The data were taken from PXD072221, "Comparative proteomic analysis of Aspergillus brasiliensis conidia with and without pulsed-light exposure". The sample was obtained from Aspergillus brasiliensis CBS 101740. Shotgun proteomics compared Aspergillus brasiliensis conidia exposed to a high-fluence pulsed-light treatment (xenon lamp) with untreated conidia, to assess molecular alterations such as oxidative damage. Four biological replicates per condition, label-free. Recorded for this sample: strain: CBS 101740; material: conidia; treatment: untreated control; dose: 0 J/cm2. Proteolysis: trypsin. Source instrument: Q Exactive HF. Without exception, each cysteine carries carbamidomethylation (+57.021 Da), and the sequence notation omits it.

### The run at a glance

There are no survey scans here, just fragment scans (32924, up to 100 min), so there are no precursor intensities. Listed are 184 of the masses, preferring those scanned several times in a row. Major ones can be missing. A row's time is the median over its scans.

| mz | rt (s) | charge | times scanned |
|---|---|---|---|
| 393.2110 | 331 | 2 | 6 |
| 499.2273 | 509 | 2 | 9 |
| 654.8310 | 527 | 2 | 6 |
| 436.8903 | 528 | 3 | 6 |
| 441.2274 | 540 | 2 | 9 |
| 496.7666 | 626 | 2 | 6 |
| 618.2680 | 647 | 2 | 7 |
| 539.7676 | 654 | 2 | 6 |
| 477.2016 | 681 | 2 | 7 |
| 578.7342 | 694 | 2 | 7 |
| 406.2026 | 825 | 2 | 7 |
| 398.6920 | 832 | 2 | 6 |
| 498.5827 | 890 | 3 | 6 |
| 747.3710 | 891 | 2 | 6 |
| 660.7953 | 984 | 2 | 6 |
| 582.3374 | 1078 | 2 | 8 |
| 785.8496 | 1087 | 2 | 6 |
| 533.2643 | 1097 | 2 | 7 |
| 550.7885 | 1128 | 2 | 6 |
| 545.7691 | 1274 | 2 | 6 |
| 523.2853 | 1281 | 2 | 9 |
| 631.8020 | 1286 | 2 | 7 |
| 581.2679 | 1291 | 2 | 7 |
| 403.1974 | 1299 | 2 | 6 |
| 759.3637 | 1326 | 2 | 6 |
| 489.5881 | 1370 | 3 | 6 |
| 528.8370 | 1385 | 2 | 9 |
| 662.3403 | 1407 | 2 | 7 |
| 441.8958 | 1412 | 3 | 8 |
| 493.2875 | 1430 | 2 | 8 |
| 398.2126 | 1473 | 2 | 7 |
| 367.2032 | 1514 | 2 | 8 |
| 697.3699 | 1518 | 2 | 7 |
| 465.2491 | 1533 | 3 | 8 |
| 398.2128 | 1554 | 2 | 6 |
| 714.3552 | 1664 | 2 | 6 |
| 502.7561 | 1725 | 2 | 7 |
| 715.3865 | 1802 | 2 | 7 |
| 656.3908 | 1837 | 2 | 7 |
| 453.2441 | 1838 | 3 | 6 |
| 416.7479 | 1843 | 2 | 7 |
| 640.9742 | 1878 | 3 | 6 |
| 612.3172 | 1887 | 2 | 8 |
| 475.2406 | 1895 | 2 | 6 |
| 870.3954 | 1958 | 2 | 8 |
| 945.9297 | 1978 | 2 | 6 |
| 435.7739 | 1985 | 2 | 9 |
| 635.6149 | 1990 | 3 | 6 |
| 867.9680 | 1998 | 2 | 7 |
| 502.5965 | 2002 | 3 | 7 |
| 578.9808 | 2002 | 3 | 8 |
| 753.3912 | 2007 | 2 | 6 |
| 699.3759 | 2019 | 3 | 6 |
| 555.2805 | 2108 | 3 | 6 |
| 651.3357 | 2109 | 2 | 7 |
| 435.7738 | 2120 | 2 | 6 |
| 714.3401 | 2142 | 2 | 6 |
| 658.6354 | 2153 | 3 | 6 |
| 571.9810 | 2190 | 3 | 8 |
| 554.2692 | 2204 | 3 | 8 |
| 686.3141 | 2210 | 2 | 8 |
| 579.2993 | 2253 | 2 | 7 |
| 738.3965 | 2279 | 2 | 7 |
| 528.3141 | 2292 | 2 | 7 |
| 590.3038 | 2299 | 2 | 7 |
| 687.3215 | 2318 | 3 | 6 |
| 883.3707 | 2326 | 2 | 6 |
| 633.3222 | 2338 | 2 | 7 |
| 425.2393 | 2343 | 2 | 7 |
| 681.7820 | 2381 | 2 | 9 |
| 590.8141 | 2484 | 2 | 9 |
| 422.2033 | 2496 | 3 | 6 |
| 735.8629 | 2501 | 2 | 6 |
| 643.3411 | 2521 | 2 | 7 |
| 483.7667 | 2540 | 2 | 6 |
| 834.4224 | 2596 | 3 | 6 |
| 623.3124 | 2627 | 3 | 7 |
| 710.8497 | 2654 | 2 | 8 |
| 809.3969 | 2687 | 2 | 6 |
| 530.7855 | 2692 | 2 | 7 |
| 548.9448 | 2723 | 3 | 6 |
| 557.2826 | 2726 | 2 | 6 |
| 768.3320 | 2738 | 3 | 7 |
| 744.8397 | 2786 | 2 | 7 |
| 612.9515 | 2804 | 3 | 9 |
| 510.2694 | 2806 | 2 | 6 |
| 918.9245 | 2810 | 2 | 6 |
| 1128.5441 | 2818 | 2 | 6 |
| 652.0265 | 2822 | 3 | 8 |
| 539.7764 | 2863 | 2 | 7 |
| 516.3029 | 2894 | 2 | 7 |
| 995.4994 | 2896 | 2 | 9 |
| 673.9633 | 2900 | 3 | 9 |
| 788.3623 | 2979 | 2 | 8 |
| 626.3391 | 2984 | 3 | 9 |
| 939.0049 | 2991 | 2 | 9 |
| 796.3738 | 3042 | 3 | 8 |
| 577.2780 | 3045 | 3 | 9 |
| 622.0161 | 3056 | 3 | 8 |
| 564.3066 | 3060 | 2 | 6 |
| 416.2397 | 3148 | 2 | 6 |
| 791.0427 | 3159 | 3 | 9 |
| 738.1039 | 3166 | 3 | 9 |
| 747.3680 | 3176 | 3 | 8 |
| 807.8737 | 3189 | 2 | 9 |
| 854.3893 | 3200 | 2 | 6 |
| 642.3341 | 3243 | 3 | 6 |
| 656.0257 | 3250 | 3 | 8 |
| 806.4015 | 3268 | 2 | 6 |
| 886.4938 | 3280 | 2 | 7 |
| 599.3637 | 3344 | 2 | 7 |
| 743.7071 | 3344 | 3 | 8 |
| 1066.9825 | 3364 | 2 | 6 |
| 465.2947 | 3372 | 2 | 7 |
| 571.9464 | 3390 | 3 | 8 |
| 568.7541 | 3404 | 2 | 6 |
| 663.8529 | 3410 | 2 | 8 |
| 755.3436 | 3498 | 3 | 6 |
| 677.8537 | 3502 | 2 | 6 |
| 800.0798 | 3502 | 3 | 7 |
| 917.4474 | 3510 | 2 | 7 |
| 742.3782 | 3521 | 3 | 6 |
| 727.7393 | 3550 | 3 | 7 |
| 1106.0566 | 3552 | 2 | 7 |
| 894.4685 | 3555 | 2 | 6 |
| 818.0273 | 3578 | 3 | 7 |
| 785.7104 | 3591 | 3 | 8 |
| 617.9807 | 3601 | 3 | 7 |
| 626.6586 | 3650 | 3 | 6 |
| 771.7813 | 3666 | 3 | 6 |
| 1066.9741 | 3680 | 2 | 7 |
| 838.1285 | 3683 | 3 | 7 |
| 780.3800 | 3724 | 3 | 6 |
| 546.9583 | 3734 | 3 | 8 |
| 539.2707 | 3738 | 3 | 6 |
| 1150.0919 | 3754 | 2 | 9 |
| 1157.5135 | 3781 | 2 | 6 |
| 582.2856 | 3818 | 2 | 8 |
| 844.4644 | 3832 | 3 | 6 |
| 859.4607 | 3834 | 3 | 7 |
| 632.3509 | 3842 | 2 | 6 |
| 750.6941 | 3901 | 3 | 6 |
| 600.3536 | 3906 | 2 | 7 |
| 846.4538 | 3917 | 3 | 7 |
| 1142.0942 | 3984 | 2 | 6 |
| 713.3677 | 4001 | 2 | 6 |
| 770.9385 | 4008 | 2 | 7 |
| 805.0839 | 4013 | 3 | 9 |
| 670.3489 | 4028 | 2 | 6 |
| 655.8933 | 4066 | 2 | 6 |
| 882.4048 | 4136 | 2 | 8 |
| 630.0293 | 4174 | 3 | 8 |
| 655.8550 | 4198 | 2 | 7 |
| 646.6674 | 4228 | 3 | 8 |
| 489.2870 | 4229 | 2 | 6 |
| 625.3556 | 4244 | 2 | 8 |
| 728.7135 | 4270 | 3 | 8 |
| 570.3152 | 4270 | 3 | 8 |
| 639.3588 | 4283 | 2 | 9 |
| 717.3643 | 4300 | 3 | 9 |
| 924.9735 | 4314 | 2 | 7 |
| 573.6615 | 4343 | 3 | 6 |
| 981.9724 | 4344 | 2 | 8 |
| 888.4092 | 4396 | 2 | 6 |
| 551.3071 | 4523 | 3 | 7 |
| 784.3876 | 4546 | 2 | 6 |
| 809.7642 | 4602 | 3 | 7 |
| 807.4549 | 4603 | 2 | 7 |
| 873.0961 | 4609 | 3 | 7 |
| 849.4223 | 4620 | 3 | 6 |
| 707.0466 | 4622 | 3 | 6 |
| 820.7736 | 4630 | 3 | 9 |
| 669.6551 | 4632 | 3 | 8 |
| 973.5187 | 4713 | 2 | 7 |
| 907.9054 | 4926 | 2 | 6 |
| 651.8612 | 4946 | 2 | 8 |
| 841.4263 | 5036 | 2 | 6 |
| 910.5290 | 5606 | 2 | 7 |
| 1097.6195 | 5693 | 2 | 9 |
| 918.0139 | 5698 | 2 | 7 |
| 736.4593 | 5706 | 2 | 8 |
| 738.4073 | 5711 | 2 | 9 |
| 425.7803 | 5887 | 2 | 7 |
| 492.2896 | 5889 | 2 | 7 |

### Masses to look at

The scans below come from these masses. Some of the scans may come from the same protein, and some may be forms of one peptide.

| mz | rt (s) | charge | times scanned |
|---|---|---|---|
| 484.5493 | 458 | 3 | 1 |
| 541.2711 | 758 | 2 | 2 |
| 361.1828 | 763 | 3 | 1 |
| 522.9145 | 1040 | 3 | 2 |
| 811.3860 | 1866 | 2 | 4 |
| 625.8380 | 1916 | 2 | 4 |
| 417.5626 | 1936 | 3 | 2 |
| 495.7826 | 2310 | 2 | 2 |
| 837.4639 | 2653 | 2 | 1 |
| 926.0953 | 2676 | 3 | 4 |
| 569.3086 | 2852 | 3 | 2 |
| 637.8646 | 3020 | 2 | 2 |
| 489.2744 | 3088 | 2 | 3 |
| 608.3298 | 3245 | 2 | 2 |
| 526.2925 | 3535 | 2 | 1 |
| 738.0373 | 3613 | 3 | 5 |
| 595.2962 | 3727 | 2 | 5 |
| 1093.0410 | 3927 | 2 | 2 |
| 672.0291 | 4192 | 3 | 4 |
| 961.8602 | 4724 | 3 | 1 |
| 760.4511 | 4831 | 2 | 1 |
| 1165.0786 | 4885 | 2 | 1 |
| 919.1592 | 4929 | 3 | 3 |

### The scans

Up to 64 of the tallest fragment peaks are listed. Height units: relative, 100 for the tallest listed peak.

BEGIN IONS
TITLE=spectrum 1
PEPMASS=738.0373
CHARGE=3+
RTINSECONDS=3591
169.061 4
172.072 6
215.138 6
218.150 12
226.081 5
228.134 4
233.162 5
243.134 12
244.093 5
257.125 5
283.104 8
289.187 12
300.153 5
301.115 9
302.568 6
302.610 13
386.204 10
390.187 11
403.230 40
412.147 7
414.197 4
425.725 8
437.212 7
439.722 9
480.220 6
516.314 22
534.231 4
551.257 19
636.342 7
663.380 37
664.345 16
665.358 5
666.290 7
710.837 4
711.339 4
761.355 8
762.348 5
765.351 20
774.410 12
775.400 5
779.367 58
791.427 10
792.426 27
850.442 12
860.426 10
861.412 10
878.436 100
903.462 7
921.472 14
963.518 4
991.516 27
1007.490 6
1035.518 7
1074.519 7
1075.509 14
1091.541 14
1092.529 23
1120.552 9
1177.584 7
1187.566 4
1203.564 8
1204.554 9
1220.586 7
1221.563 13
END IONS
Top hit: no reliable match
Several fragments fit a peptide of similar m/z: LGEHNIDVLEGNEQFINAAK, 3+, precursor 737.71. Ions: y2 218.150, y3 289.187, b3 300.153, y4 403.230, b4 437.212, y5 516.314, b5 551.257, y6 663.380, b6 664.345, b7 779.367, b8 878.436, b9 991.516, y10 1091.541, b11 1177.584, y11 1220.586

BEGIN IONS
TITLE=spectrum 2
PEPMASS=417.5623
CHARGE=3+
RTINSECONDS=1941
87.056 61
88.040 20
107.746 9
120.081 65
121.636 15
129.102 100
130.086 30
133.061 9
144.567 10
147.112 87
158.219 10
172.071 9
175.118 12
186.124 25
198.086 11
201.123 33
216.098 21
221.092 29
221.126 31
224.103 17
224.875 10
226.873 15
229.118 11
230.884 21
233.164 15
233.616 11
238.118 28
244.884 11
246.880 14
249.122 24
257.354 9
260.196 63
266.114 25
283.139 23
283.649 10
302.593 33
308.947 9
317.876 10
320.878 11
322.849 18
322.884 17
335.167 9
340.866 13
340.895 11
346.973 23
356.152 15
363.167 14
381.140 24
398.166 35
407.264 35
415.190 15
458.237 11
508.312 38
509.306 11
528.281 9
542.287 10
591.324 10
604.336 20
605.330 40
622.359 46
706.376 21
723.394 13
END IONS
Top hit: NGKDLTNTFLK - secure
Source protein: linoleate 8R-lipoxygenase (ASPBRDRAFT_127895, A0A1L9UH05)
Peak annotations:
147.112 → y1
260.196 → y2
407.264 → y3
508.312 → y4
622.359 → y5
723.394 → y6
172.071 → b2
415.190 → b4
528.281 → b5
129.102 → y1-18
130.086 → y1-17
605.330 → y5-17
706.376 → y6-17
283.139 → b3-17
398.166 → b4-17
87.056 → a1
186.124 → internal GK
198.086 → internal TN-18
201.123 → internal DL-28
216.098 → internal TN
221.126 → internal TF-28
229.118 → internal DL
249.122 → internal TF
363.167 → internal NTF
88.040 → imm D
120.081 → imm F

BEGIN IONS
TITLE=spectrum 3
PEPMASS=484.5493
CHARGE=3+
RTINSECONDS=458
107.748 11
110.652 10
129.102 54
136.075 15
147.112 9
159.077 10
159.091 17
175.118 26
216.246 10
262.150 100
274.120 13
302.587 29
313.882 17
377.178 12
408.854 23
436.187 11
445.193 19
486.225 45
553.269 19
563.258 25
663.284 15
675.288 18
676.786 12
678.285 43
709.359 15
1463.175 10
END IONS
Top hit: VDRDCKDWDSR - secure
Source protein: Uncharacterized protein (ASPBRDRAFT_78115, A0A1L9U876)
Peak annotations:
175.118 → y1
262.150 → y2
377.178 → y3
563.258 → y4
678.285 → y5
676.786 → y10(2+)
486.225 → b4
445.193 → b7(2+)
436.187 → b7-18(2+)
159.091 → imm W

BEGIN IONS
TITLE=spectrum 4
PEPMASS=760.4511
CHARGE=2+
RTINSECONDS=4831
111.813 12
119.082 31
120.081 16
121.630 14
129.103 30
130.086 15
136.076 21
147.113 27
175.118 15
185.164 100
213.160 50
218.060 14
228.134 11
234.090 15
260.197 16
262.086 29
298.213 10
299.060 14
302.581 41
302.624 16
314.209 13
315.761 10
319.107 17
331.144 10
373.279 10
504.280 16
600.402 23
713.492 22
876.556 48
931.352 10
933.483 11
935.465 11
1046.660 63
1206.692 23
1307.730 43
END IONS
Top hit: LVTCGLYINIILK - secure
Source protein: linoleate 8R-lipoxygenase (ASPBRDRAFT_127895, A0A1L9UH05)
Peak annotations:
147.113 → y1
260.197 → y2
373.279 → y3
600.402 → y5
713.492 → y6
876.556 → y7
1046.660 → y9
1206.692 → y10
1307.730 → y11
213.160 → b2
314.209 → b3
129.103 → y1-18
130.086 → y1-17
185.164 → a2
218.060 → internal CG
228.134 → internal IN
234.090 → internal TC-28
262.086 → internal TC
319.107 → internal TCG
331.144 → internal CGL
504.280 → internal LYIN
136.076 → imm Y

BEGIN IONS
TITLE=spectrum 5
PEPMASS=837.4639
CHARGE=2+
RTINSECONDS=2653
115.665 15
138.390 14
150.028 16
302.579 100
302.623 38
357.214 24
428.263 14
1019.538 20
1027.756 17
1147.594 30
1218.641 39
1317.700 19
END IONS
Top hit: VSAVVAGAGTGGTITGISR - uncertain
Source protein: Cystathionine beta-synthase (ASPBRDRAFT_135619, A0A1L9U784), if the peptide is right
Peak annotations:
1019.538 → y11
1147.594 → y13
1218.641 → y14
1317.700 → y15
357.214 → b4

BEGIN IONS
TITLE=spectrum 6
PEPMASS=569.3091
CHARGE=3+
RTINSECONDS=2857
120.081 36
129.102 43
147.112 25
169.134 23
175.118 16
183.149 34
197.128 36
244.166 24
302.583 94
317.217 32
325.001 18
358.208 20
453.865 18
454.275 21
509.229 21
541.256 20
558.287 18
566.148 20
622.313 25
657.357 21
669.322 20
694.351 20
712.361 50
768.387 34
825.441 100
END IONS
Top hit: VPLTDNQIIEEHLGK - secure
Source protein: Ribosomal protein L30 ferredoxin-like fold domain-containing protein (ASPBRDRAFT_24561, A0A1L9UYV3)
Peak annotations:
147.112 → y1
317.217 → y3
454.275 → y4
712.361 → y6
825.441 → y7
197.128 → b2
768.387 → b7
129.102 → y1-18
694.351 → y6-18
622.313 → b6-18
169.134 → a2
541.256 → internal PLTDN
669.322 → internal PLTDNQ

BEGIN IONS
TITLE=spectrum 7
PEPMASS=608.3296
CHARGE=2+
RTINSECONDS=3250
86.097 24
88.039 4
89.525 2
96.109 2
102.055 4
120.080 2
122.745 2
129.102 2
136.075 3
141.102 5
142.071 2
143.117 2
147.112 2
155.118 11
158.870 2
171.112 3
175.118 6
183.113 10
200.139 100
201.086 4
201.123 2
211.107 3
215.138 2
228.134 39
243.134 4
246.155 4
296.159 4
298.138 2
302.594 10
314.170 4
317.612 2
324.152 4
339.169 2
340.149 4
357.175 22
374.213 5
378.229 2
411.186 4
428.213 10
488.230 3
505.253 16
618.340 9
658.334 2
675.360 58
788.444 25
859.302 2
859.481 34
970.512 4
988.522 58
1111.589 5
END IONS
Top hit: NIEALGIMQAR - secure
Source protein: linoleate 8R-lipoxygenase (ASPBRDRAFT_127895, A0A1L9UH05)
Peak annotations:
175.118 → y1
246.155 → y2
374.213 → y3
505.253 → y4
618.340 → y5
675.360 → y6
788.444 → y7
859.481 → y8
988.522 → y9
228.134 → b2
357.175 → b3
428.213 → b4
488.230 → y4-17
658.334 → y6-17
211.107 → b2-17
339.169 → b3-18
340.149 → b3-17
411.186 → b4-17
200.139 → a2
143.117 → internal LG-28
171.112 → internal LG
201.086 → internal EA
215.138 → internal IE-28
243.134 → internal IE
296.159 → internal IEA-18
314.170 → internal IEA
86.097 → imm L/I
102.055 → imm E

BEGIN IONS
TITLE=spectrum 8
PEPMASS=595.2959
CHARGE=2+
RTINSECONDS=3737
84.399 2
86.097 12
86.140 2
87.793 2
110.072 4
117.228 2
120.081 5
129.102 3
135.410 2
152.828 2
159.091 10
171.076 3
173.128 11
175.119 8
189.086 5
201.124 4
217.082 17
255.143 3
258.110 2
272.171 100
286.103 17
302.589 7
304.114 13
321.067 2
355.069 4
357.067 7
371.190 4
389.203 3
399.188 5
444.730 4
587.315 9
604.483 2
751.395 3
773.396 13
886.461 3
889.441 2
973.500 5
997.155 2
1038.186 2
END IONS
Top hit: TDSLWSLDPR - secure
Source protein: linoleate 8R-lipoxygenase (ASPBRDRAFT_127895, A0A1L9UH05)
Peak annotations:
175.119 → y1
272.171 → y2
587.315 → y5
773.396 → y6
973.500 → y8
217.082 → b2
304.114 → b3
255.143 → y2-17
286.103 → b3-18
399.188 → b4-18
189.086 → a2
173.128 → internal SL-28
201.124 → internal SL
86.097 → imm L/I
159.091 → imm W

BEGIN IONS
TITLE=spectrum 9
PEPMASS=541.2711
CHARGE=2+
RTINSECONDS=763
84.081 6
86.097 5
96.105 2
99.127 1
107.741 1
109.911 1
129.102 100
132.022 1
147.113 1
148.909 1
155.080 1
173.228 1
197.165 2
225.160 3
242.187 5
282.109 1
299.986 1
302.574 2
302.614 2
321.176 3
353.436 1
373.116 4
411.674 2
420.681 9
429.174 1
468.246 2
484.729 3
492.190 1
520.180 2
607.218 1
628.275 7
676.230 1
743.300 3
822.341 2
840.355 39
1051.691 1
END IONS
Top hit: LKPDCFSSK - secure
Source protein: linoleate 8R-lipoxygenase (ASPBRDRAFT_127895, A0A1L9UH05)
Peak annotations:
147.113 → y1
321.176 → y3
468.246 → y4
628.275 → y5
743.300 → y6
840.355 → y7
420.681 → y7(2+)
484.729 → y8(2+)
242.187 → b2
129.102 → y1-18
822.341 → y7-18
411.674 → y7-18(2+)
225.160 → b2-17
373.116 → internal PDC
607.218 → internal PDCFS
84.081 → imm K-17
86.097 → imm L/I

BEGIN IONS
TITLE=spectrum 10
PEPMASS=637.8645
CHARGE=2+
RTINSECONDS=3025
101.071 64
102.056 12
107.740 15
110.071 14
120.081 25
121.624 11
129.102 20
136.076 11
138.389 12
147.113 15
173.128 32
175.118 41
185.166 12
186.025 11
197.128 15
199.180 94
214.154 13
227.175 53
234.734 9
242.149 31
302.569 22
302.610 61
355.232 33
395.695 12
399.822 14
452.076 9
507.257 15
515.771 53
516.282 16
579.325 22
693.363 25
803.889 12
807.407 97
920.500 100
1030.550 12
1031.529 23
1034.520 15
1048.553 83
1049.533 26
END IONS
Top hit: LLQINNGTFVR - secure
Source protein: Ribosomal protein L30 ferredoxin-like fold domain-containing protein (ASPBRDRAFT_24561, A0A1L9UYV3)
Peak annotations:
175.118 → y1
579.325 → y5
693.363 → y6
807.407 → y7
920.500 → y8
1048.553 → y9
227.175 → b2
355.232 → b3
395.695 → y7-17(2+)
1030.550 → y9-18
1031.529 → y9-17
515.771 → y9-18(2+)
199.180 → a2
214.154 → internal LQ-28
242.149 → internal LQ
101.071 → imm Q
120.081 → imm F

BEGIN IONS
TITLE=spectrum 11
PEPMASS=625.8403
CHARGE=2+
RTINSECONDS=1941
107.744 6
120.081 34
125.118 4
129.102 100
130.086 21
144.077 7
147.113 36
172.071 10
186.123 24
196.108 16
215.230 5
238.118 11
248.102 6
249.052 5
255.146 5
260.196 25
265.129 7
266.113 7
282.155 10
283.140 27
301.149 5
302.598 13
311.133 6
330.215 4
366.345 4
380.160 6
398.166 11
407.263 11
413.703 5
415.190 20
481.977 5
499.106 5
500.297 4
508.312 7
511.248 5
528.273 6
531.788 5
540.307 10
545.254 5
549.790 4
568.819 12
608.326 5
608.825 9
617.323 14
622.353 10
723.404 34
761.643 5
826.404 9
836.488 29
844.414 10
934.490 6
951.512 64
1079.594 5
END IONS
Same neutral mass as scan 2, at another charge and at about the same time. Recurring here: scan 2's b4, b5, y1, y2, y3, y4, y5 and y6.
Top hit: NGKDLTNTFLK - secure
Source protein: linoleate 8R-lipoxygenase (ASPBRDRAFT_127895, A0A1L9UH05)
Peak annotations:
147.113 → y1
260.196 → y2
407.263 → y3
508.312 → y4
622.353 → y5
723.404 → y6
836.488 → y7
951.512 → y8
1079.594 → y9
540.307 → y9(2+)
568.819 → y10(2+)
172.071 → b2
415.190 → b4
528.273 → b5
844.414 → b8
129.102 → y1-18
130.086 → y1-17
934.490 → y8-17
531.788 → y9-17(2+)
282.155 → b3-18
283.140 → b3-17
398.166 → b4-17
511.248 → b5-17
826.404 → b8-18
413.703 → b8-18(2+)
144.077 → a2
617.323 → parent-17(2+)
186.123 → internal GK
301.149 → internal GKD
120.081 → imm F

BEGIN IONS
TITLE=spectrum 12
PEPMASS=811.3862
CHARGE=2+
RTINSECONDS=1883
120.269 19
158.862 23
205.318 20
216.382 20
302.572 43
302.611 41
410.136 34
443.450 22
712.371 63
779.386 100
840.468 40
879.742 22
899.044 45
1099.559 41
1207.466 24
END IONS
Top hit: DFM[Oxidation]LSGDKPPNAASR - probable
Source protein: linoleate 8R-lipoxygenase (ASPBRDRAFT_127895, A0A1L9UH05)
Peak annotations:
712.371 → y7
840.468 → y8
1099.559 → y11
410.136 → b3
779.386 → parent-64(2+)

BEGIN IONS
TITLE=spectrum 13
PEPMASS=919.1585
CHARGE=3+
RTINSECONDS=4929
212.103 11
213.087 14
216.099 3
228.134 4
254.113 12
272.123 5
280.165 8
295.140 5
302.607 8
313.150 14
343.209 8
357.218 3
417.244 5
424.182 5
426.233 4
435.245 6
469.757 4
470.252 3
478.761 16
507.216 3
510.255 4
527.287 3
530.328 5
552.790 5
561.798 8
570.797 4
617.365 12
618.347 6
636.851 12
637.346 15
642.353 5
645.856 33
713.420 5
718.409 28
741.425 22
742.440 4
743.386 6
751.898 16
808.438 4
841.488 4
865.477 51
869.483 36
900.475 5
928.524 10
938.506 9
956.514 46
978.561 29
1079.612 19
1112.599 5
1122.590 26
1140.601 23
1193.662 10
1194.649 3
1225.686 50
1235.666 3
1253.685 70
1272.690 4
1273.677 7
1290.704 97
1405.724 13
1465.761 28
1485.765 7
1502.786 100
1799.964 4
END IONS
Top hit: SVRPTTVQSPSLPDPNTLFTSLLER - secure
Source protein: linoleate 8R-lipoxygenase (ASPBRDRAFT_127895, A0A1L9UH05)
Peak annotations:
417.244 → y3
530.328 → y4
617.365 → y5
718.409 → y6
865.477 → y7
978.561 → y8
1079.612 → y9
1193.662 → y10
1290.704 → y11
645.856 → y11(2+)
1405.724 → y12
1502.786 → y13
751.898 → y13(2+)
808.438 → y14(2+)
1799.964 → y16
900.475 → y16(2+)
343.209 → b3
642.353 → b6
741.425 → b7
869.483 → b8
435.245 → b8(2+)
956.514 → b9
478.761 → b9(2+)
527.287 → b10(2+)
1140.601 → b11
1253.685 → b12
1465.761 → b14
1272.690 → y11-18
1273.677 → y11-17
636.851 → y11-18(2+)
637.346 → y11-17(2+)
1485.765 → y13-17
743.386 → y13-17(2+)
938.506 → b9-18
469.757 → b9-18(2+)
470.252 → b9-17(2+)
1122.590 → b11-18
561.798 → b11-18(2+)
1235.666 → b12-18
841.488 → a8
928.524 → a9
1112.599 → a11
1225.686 → a12
212.103 → internal PN
213.087 → internal PD
216.099 → internal QS
228.134 → internal VQ
254.113 → internal SPS-18
272.123 → internal SPS
295.140 → internal QSP-18
313.150 → internal QSP
424.182 → internal PDPN
426.233 → internal PNTL
510.255 → internal PSLPD

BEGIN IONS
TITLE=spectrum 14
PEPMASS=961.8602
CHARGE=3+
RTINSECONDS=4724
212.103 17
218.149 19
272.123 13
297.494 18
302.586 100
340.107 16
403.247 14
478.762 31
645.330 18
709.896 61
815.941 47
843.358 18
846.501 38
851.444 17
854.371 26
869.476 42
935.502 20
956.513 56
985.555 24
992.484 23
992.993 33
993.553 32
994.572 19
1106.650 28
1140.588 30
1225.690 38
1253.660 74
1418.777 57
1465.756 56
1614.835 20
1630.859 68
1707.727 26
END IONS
Against scan 13, the neutral mass is about 128.11 Da heavier. Shared peaks include that scan's b8, b9, b9(2+), b11, b12 and b14. Moved by the same mass, divided by the ion's charge: that scan's y6 to 846.501 (y7 here), y8 to 1106.650 (y9 here), y11 to 1418.777 (y12 here), y11(2+) to 709.896 (y12(2+) here), y13 to 1630.859 (y14 here).
Top hit: SVRPTTVQSPSLPDPNTLFTSLLERK - probable
Source protein: linoleate 8R-lipoxygenase (ASPBRDRAFT_127895, A0A1L9UH05)
Peak annotations:
846.501 → y7
993.553 → y8
1106.650 → y9
1418.777 → y12
709.896 → y12(2+)
1630.859 → y14
815.941 → y14(2+)
869.476 → b8
956.513 → b9
478.762 → b9(2+)
1140.588 → b11
1253.660 → b12
1465.756 → b14
212.103 → internal PN
272.123 → internal SPS

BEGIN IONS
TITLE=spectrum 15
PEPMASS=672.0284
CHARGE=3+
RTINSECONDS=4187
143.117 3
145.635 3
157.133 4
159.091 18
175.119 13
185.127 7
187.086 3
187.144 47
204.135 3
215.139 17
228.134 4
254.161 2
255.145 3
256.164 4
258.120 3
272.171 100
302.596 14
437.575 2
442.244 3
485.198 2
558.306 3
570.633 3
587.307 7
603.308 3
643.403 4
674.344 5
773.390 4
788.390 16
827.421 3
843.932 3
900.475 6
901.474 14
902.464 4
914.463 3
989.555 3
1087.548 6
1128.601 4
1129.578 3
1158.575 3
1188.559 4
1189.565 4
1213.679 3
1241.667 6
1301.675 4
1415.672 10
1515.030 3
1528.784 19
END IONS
Against scan 8, this peptide measures about 824.49 Da heavier. The peaks in common include that scan's y1, y2, y5 and y6. Moved by the same mass: that scan's b3 to 1128.601 (b10 here).
Top hit: TILNINRTDSLWSLDPR - secure
Source protein: linoleate 8R-lipoxygenase (ASPBRDRAFT_127895, A0A1L9UH05)
Peak annotations:
175.119 → y1
272.171 → y2
587.307 → y5
773.390 → y6
843.932 → y14(2+)
900.475 → y15(2+)
215.139 → b2
1128.601 → b10
1241.667 → b11
254.161 → y2-18
255.145 → y2-17
187.144 → a2
228.134 → internal LN
159.091 → imm W

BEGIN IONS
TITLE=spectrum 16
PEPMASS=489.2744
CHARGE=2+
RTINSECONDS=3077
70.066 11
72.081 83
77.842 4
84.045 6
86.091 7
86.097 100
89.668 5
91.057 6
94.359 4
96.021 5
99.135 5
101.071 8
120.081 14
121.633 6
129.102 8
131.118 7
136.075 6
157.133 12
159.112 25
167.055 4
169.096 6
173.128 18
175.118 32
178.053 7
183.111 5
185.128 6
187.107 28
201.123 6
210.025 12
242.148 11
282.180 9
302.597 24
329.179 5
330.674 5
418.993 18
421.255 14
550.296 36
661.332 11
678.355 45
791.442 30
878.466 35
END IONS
Top hit: VSLQEFVR - secure
Source protein: linoleate 8R-lipoxygenase (ASPBRDRAFT_127895, A0A1L9UH05)
Peak annotations:
175.118 → y1
421.255 → y3
550.296 → y4
678.355 → y5
791.442 → y6
878.466 → y7
187.107 → b2
661.332 → y5-17
330.674 → y5-18(2+)
169.096 → b2-18
282.180 → b3-18
159.112 → a2
173.128 → internal SL-28
183.111 → internal SL-18
201.123 → internal SL
242.148 → internal LQ
329.179 → internal SLQ
72.081 → imm V
84.045 → imm E-18
86.097 → imm L/I
101.071 → imm Q
120.081 → imm F

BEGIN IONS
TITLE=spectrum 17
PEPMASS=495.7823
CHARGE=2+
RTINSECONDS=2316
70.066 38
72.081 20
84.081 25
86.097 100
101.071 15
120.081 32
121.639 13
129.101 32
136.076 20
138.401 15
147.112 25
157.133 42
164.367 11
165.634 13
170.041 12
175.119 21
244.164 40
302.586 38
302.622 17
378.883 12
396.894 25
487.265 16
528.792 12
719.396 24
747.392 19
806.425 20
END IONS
Top hit: no peptide assigned

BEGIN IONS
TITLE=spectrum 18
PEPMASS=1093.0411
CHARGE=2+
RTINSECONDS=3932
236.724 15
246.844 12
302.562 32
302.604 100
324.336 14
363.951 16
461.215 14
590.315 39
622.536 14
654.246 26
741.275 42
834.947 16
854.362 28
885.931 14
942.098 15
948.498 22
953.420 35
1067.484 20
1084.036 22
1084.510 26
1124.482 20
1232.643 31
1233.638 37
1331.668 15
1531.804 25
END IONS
Top hit: [Acetyl]-SGTNDHSLVNGIGSTISQVEK - probable
Source protein: linoleate 8R-lipoxygenase (ASPBRDRAFT_127895, A0A1L9UH05)
Peak annotations:
590.315 → y5
948.498 → y9
1232.643 → y12
1531.804 → y15
834.947 → y16(2+)
654.246 → b6
741.275 → b7
854.362 → b8
953.420 → b9
1067.484 → b10
1124.482 → b11
1084.036 → parent-18(2+)
1084.510 → parent-17(2+)
1233.638 → y12 iso1

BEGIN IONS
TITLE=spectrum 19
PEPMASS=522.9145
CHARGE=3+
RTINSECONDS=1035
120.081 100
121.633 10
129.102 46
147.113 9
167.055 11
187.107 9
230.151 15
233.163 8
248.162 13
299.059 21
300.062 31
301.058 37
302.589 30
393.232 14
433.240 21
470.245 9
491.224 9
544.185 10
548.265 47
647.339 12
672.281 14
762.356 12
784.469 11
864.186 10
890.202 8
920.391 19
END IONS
Top hit: FTKPDESDVDANTK - probable
Source protein: linoleate 8R-lipoxygenase (ASPBRDRAFT_127895, A0A1L9UH05)
Peak annotations:
147.113 → y1
248.162 → y2
433.240 → y4
548.265 → y5
647.339 → y6
762.356 → y7
920.391 → b8
129.102 → y1-18
230.151 → y2-18
544.185 → internal PDESD
120.081 → imm F

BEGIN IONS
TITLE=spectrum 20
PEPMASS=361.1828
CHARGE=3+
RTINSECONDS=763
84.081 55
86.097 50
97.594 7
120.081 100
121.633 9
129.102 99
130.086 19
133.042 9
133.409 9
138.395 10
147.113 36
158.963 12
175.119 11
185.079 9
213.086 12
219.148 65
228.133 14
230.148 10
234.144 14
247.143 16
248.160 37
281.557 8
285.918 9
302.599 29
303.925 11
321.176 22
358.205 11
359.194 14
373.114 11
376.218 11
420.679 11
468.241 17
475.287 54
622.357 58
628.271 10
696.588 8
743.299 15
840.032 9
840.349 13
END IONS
The same neutral mass as scan 9, at another charge and at about the same time. Recurring here: scan 9's y1, y3, y4, y5, y6, y7 and y7(2+).
Top hit: LKPDCFSSK - secure
Source protein: linoleate 8R-lipoxygenase (ASPBRDRAFT_127895, A0A1L9UH05)
Peak annotations:
147.113 → y1
234.144 → y2
321.176 → y3
468.241 → y4
628.271 → y5
743.299 → y6
840.349 → y7
420.679 → y7(2+)
129.102 → y1-18
130.086 → y1-17
373.114 → internal PDC
84.081 → imm K-17
86.097 → imm L/I
120.081 → imm F
133.042 → imm C(cam)

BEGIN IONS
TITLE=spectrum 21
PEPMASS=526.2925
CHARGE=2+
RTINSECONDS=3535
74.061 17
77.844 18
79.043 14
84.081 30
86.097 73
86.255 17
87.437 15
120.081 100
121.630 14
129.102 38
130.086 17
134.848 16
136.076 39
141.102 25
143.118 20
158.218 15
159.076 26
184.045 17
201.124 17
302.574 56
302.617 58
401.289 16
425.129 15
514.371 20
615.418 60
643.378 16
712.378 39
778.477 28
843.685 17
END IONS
Top hit: DGTYTLILR - secure
Source protein: PCI domain-containing protein (ASPBRDRAFT_112510, A0A1L9V346)
Peak annotations:
401.289 → y3
514.371 → y4
615.418 → y5
778.477 → y6
74.061 → imm T
86.097 → imm L/I
136.076 → imm Y

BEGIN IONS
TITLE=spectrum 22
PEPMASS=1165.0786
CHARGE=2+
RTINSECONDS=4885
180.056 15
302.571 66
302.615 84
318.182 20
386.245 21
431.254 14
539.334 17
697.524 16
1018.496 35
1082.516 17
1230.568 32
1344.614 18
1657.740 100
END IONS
Top hit: FGLLAGLPTDNPDACLEEIQR - probable
Source protein: 6-methylsalicylate decarboxylase (ASPBRDRAFT_35316, A0A1L9U3N5)
Peak annotations:
1018.496 → y8
1230.568 → y10
1344.614 → y11
1657.740 → y14
318.182 → b3

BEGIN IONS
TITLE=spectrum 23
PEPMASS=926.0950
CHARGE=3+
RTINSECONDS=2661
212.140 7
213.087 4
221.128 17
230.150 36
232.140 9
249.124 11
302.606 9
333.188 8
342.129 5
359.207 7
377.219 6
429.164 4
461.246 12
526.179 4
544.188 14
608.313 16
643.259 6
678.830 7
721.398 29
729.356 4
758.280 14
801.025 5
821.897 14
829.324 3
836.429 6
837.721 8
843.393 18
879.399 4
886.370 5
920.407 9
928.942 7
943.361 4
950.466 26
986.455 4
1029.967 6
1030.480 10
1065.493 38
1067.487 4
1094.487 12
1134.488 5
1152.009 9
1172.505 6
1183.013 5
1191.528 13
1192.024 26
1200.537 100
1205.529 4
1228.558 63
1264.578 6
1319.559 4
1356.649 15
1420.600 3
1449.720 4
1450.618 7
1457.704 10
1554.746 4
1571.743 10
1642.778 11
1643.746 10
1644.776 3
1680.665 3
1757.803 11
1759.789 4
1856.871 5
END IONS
Compared with scan 19, the neutral mass is about 1209.54 Da heavier. The peaks in common include scan 19's b8. Moved by the same mass: that scan's y1 to 1356.649 (y11 here), y2 to 1457.704 (y12 here), y4 to 1642.778 (y14 here), y5 to 1757.803 (y15 here), y6 to 1856.871 (y16 here).
Top hit: FTKPDESDVDANTKYDNDLFQTGR - secure
Source protein: linoleate 8R-lipoxygenase (ASPBRDRAFT_127895, A0A1L9UH05)
Peak annotations:
232.140 → y2
333.188 → y3
461.246 → y4
608.313 → y5
721.398 → y6
836.429 → y7
950.466 → y8
1065.493 → y9
1228.558 → y10
1356.649 → y11
678.830 → y11(2+)
1457.704 → y12
729.356 → y12(2+)
1571.743 → y13
1642.778 → y14
821.897 → y14(2+)
1757.803 → y15
879.399 → y15(2+)
1856.871 → y16
928.942 → y16(2+)
986.455 → y17(2+)
1029.967 → y18(2+)
1094.487 → y19(2+)
1152.009 → y20(2+)
1200.537 → y21(2+)
1264.578 → y22(2+)
843.393 → y22(3+)
249.124 → b2
377.219 → b3
920.407 → b8
1134.488 → b10
1205.529 → b11
1319.559 → b12
1191.528 → y21-18(2+)
1192.024 → y21-17(2+)
359.207 → b3-18
221.128 → a2
212.140 → internal TK-18
213.087 → internal PD
230.150 → internal TK
342.129 → internal PDE
429.164 → internal PDES
544.188 → internal PDESD
643.259 → internal PDESDV

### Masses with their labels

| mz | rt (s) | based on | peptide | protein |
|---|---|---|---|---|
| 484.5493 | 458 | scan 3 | VDRDCKDWDSR | Uncharacterized protein (A0A1L9U876) |
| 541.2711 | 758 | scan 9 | LKPDCFSSK | linoleate 8R-lipoxygenase (A0A1L9UH05) |
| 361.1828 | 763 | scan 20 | LKPDCFSSK | linoleate 8R-lipoxygenase (A0A1L9UH05) |
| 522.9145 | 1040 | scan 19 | FTKPDESDVDANTK | linoleate 8R-lipoxygenase (A0A1L9UH05) |
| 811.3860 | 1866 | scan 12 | DFM[Oxidation]LSGDKPPNAASR | linoleate 8R-lipoxygenase (A0A1L9UH05) |
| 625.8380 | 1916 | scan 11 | NGKDLTNTFLK | linoleate 8R-lipoxygenase (A0A1L9UH05) |
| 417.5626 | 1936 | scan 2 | NGKDLTNTFLK | linoleate 8R-lipoxygenase (A0A1L9UH05) |
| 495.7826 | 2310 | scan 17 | unlabelled | - |
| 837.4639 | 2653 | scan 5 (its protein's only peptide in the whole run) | VSAVVAGAGTGGTITGISR (uncertain) | Cystathionine beta-synthase (A0A1L9U784), if the peptide is right (rests on one peptide) |
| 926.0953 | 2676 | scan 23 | FTKPDESDVDANTKYDNDLFQTGR | linoleate 8R-lipoxygenase (A0A1L9UH05) |
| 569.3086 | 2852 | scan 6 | VPLTDNQIIEEHLGK | Ribosomal protein L30 ferredoxin-like fold domain-containing protein (A0A1L9UYV3) |
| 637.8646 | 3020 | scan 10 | LLQINNGTFVR | Ribosomal protein L30 ferredoxin-like fold domain-containing protein (A0A1L9UYV3) |
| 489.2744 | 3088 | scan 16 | VSLQEFVR | linoleate 8R-lipoxygenase (A0A1L9UH05) |
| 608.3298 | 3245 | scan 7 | NIEALGIMQAR | linoleate 8R-lipoxygenase (A0A1L9UH05) |
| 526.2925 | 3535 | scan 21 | DGTYTLILR | PCI domain-containing protein (A0A1L9V346) |
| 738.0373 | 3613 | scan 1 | unlabelled | - |
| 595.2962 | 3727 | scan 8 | TDSLWSLDPR | linoleate 8R-lipoxygenase (A0A1L9UH05) |
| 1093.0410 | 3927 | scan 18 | [Acetyl]-SGTNDHSLVNGIGSTISQVEK | linoleate 8R-lipoxygenase (A0A1L9UH05) |
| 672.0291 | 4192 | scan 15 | TILNINRTDSLWSLDPR | linoleate 8R-lipoxygenase (A0A1L9UH05) |
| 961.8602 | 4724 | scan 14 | SVRPTTVQSPSLPDPNTLFTSLLERK | linoleate 8R-lipoxygenase (A0A1L9UH05) |
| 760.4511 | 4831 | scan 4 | LVTCGLYINIILK | linoleate 8R-lipoxygenase (A0A1L9UH05) |
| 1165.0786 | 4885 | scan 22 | FGLLAGLPTDNPDACLEEIQR | 6-methylsalicylate decarboxylase (A0A1L9U3N5) |
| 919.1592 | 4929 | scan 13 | SVRPTTVQSPSLPDPNTLFTSLLER | linoleate 8R-lipoxygenase (A0A1L9UH05) |

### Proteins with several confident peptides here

- Scans 2, 4, 7, 8, 9, 11, 12, 13, 14, 15, 16, 18, 19, 20 and 23: 13 peptides of linoleate 8R-lipoxygenase (ASPBRDRAFT_127895, A0A1L9UH05). These scans cover residues 2-22, 100-110, 155-180, 245-253, 289-325, 330-346, 405-412, 472-482 and 695-709 of its 1081 residues.
- Scans 6 and 10: 2 peptides of Ribosomal protein L30 ferredoxin-like fold domain-containing protein (ASPBRDRAFT_24561, A0A1L9UYV3). These scans cover residues 116-126 and 169-183 of its 251 residues.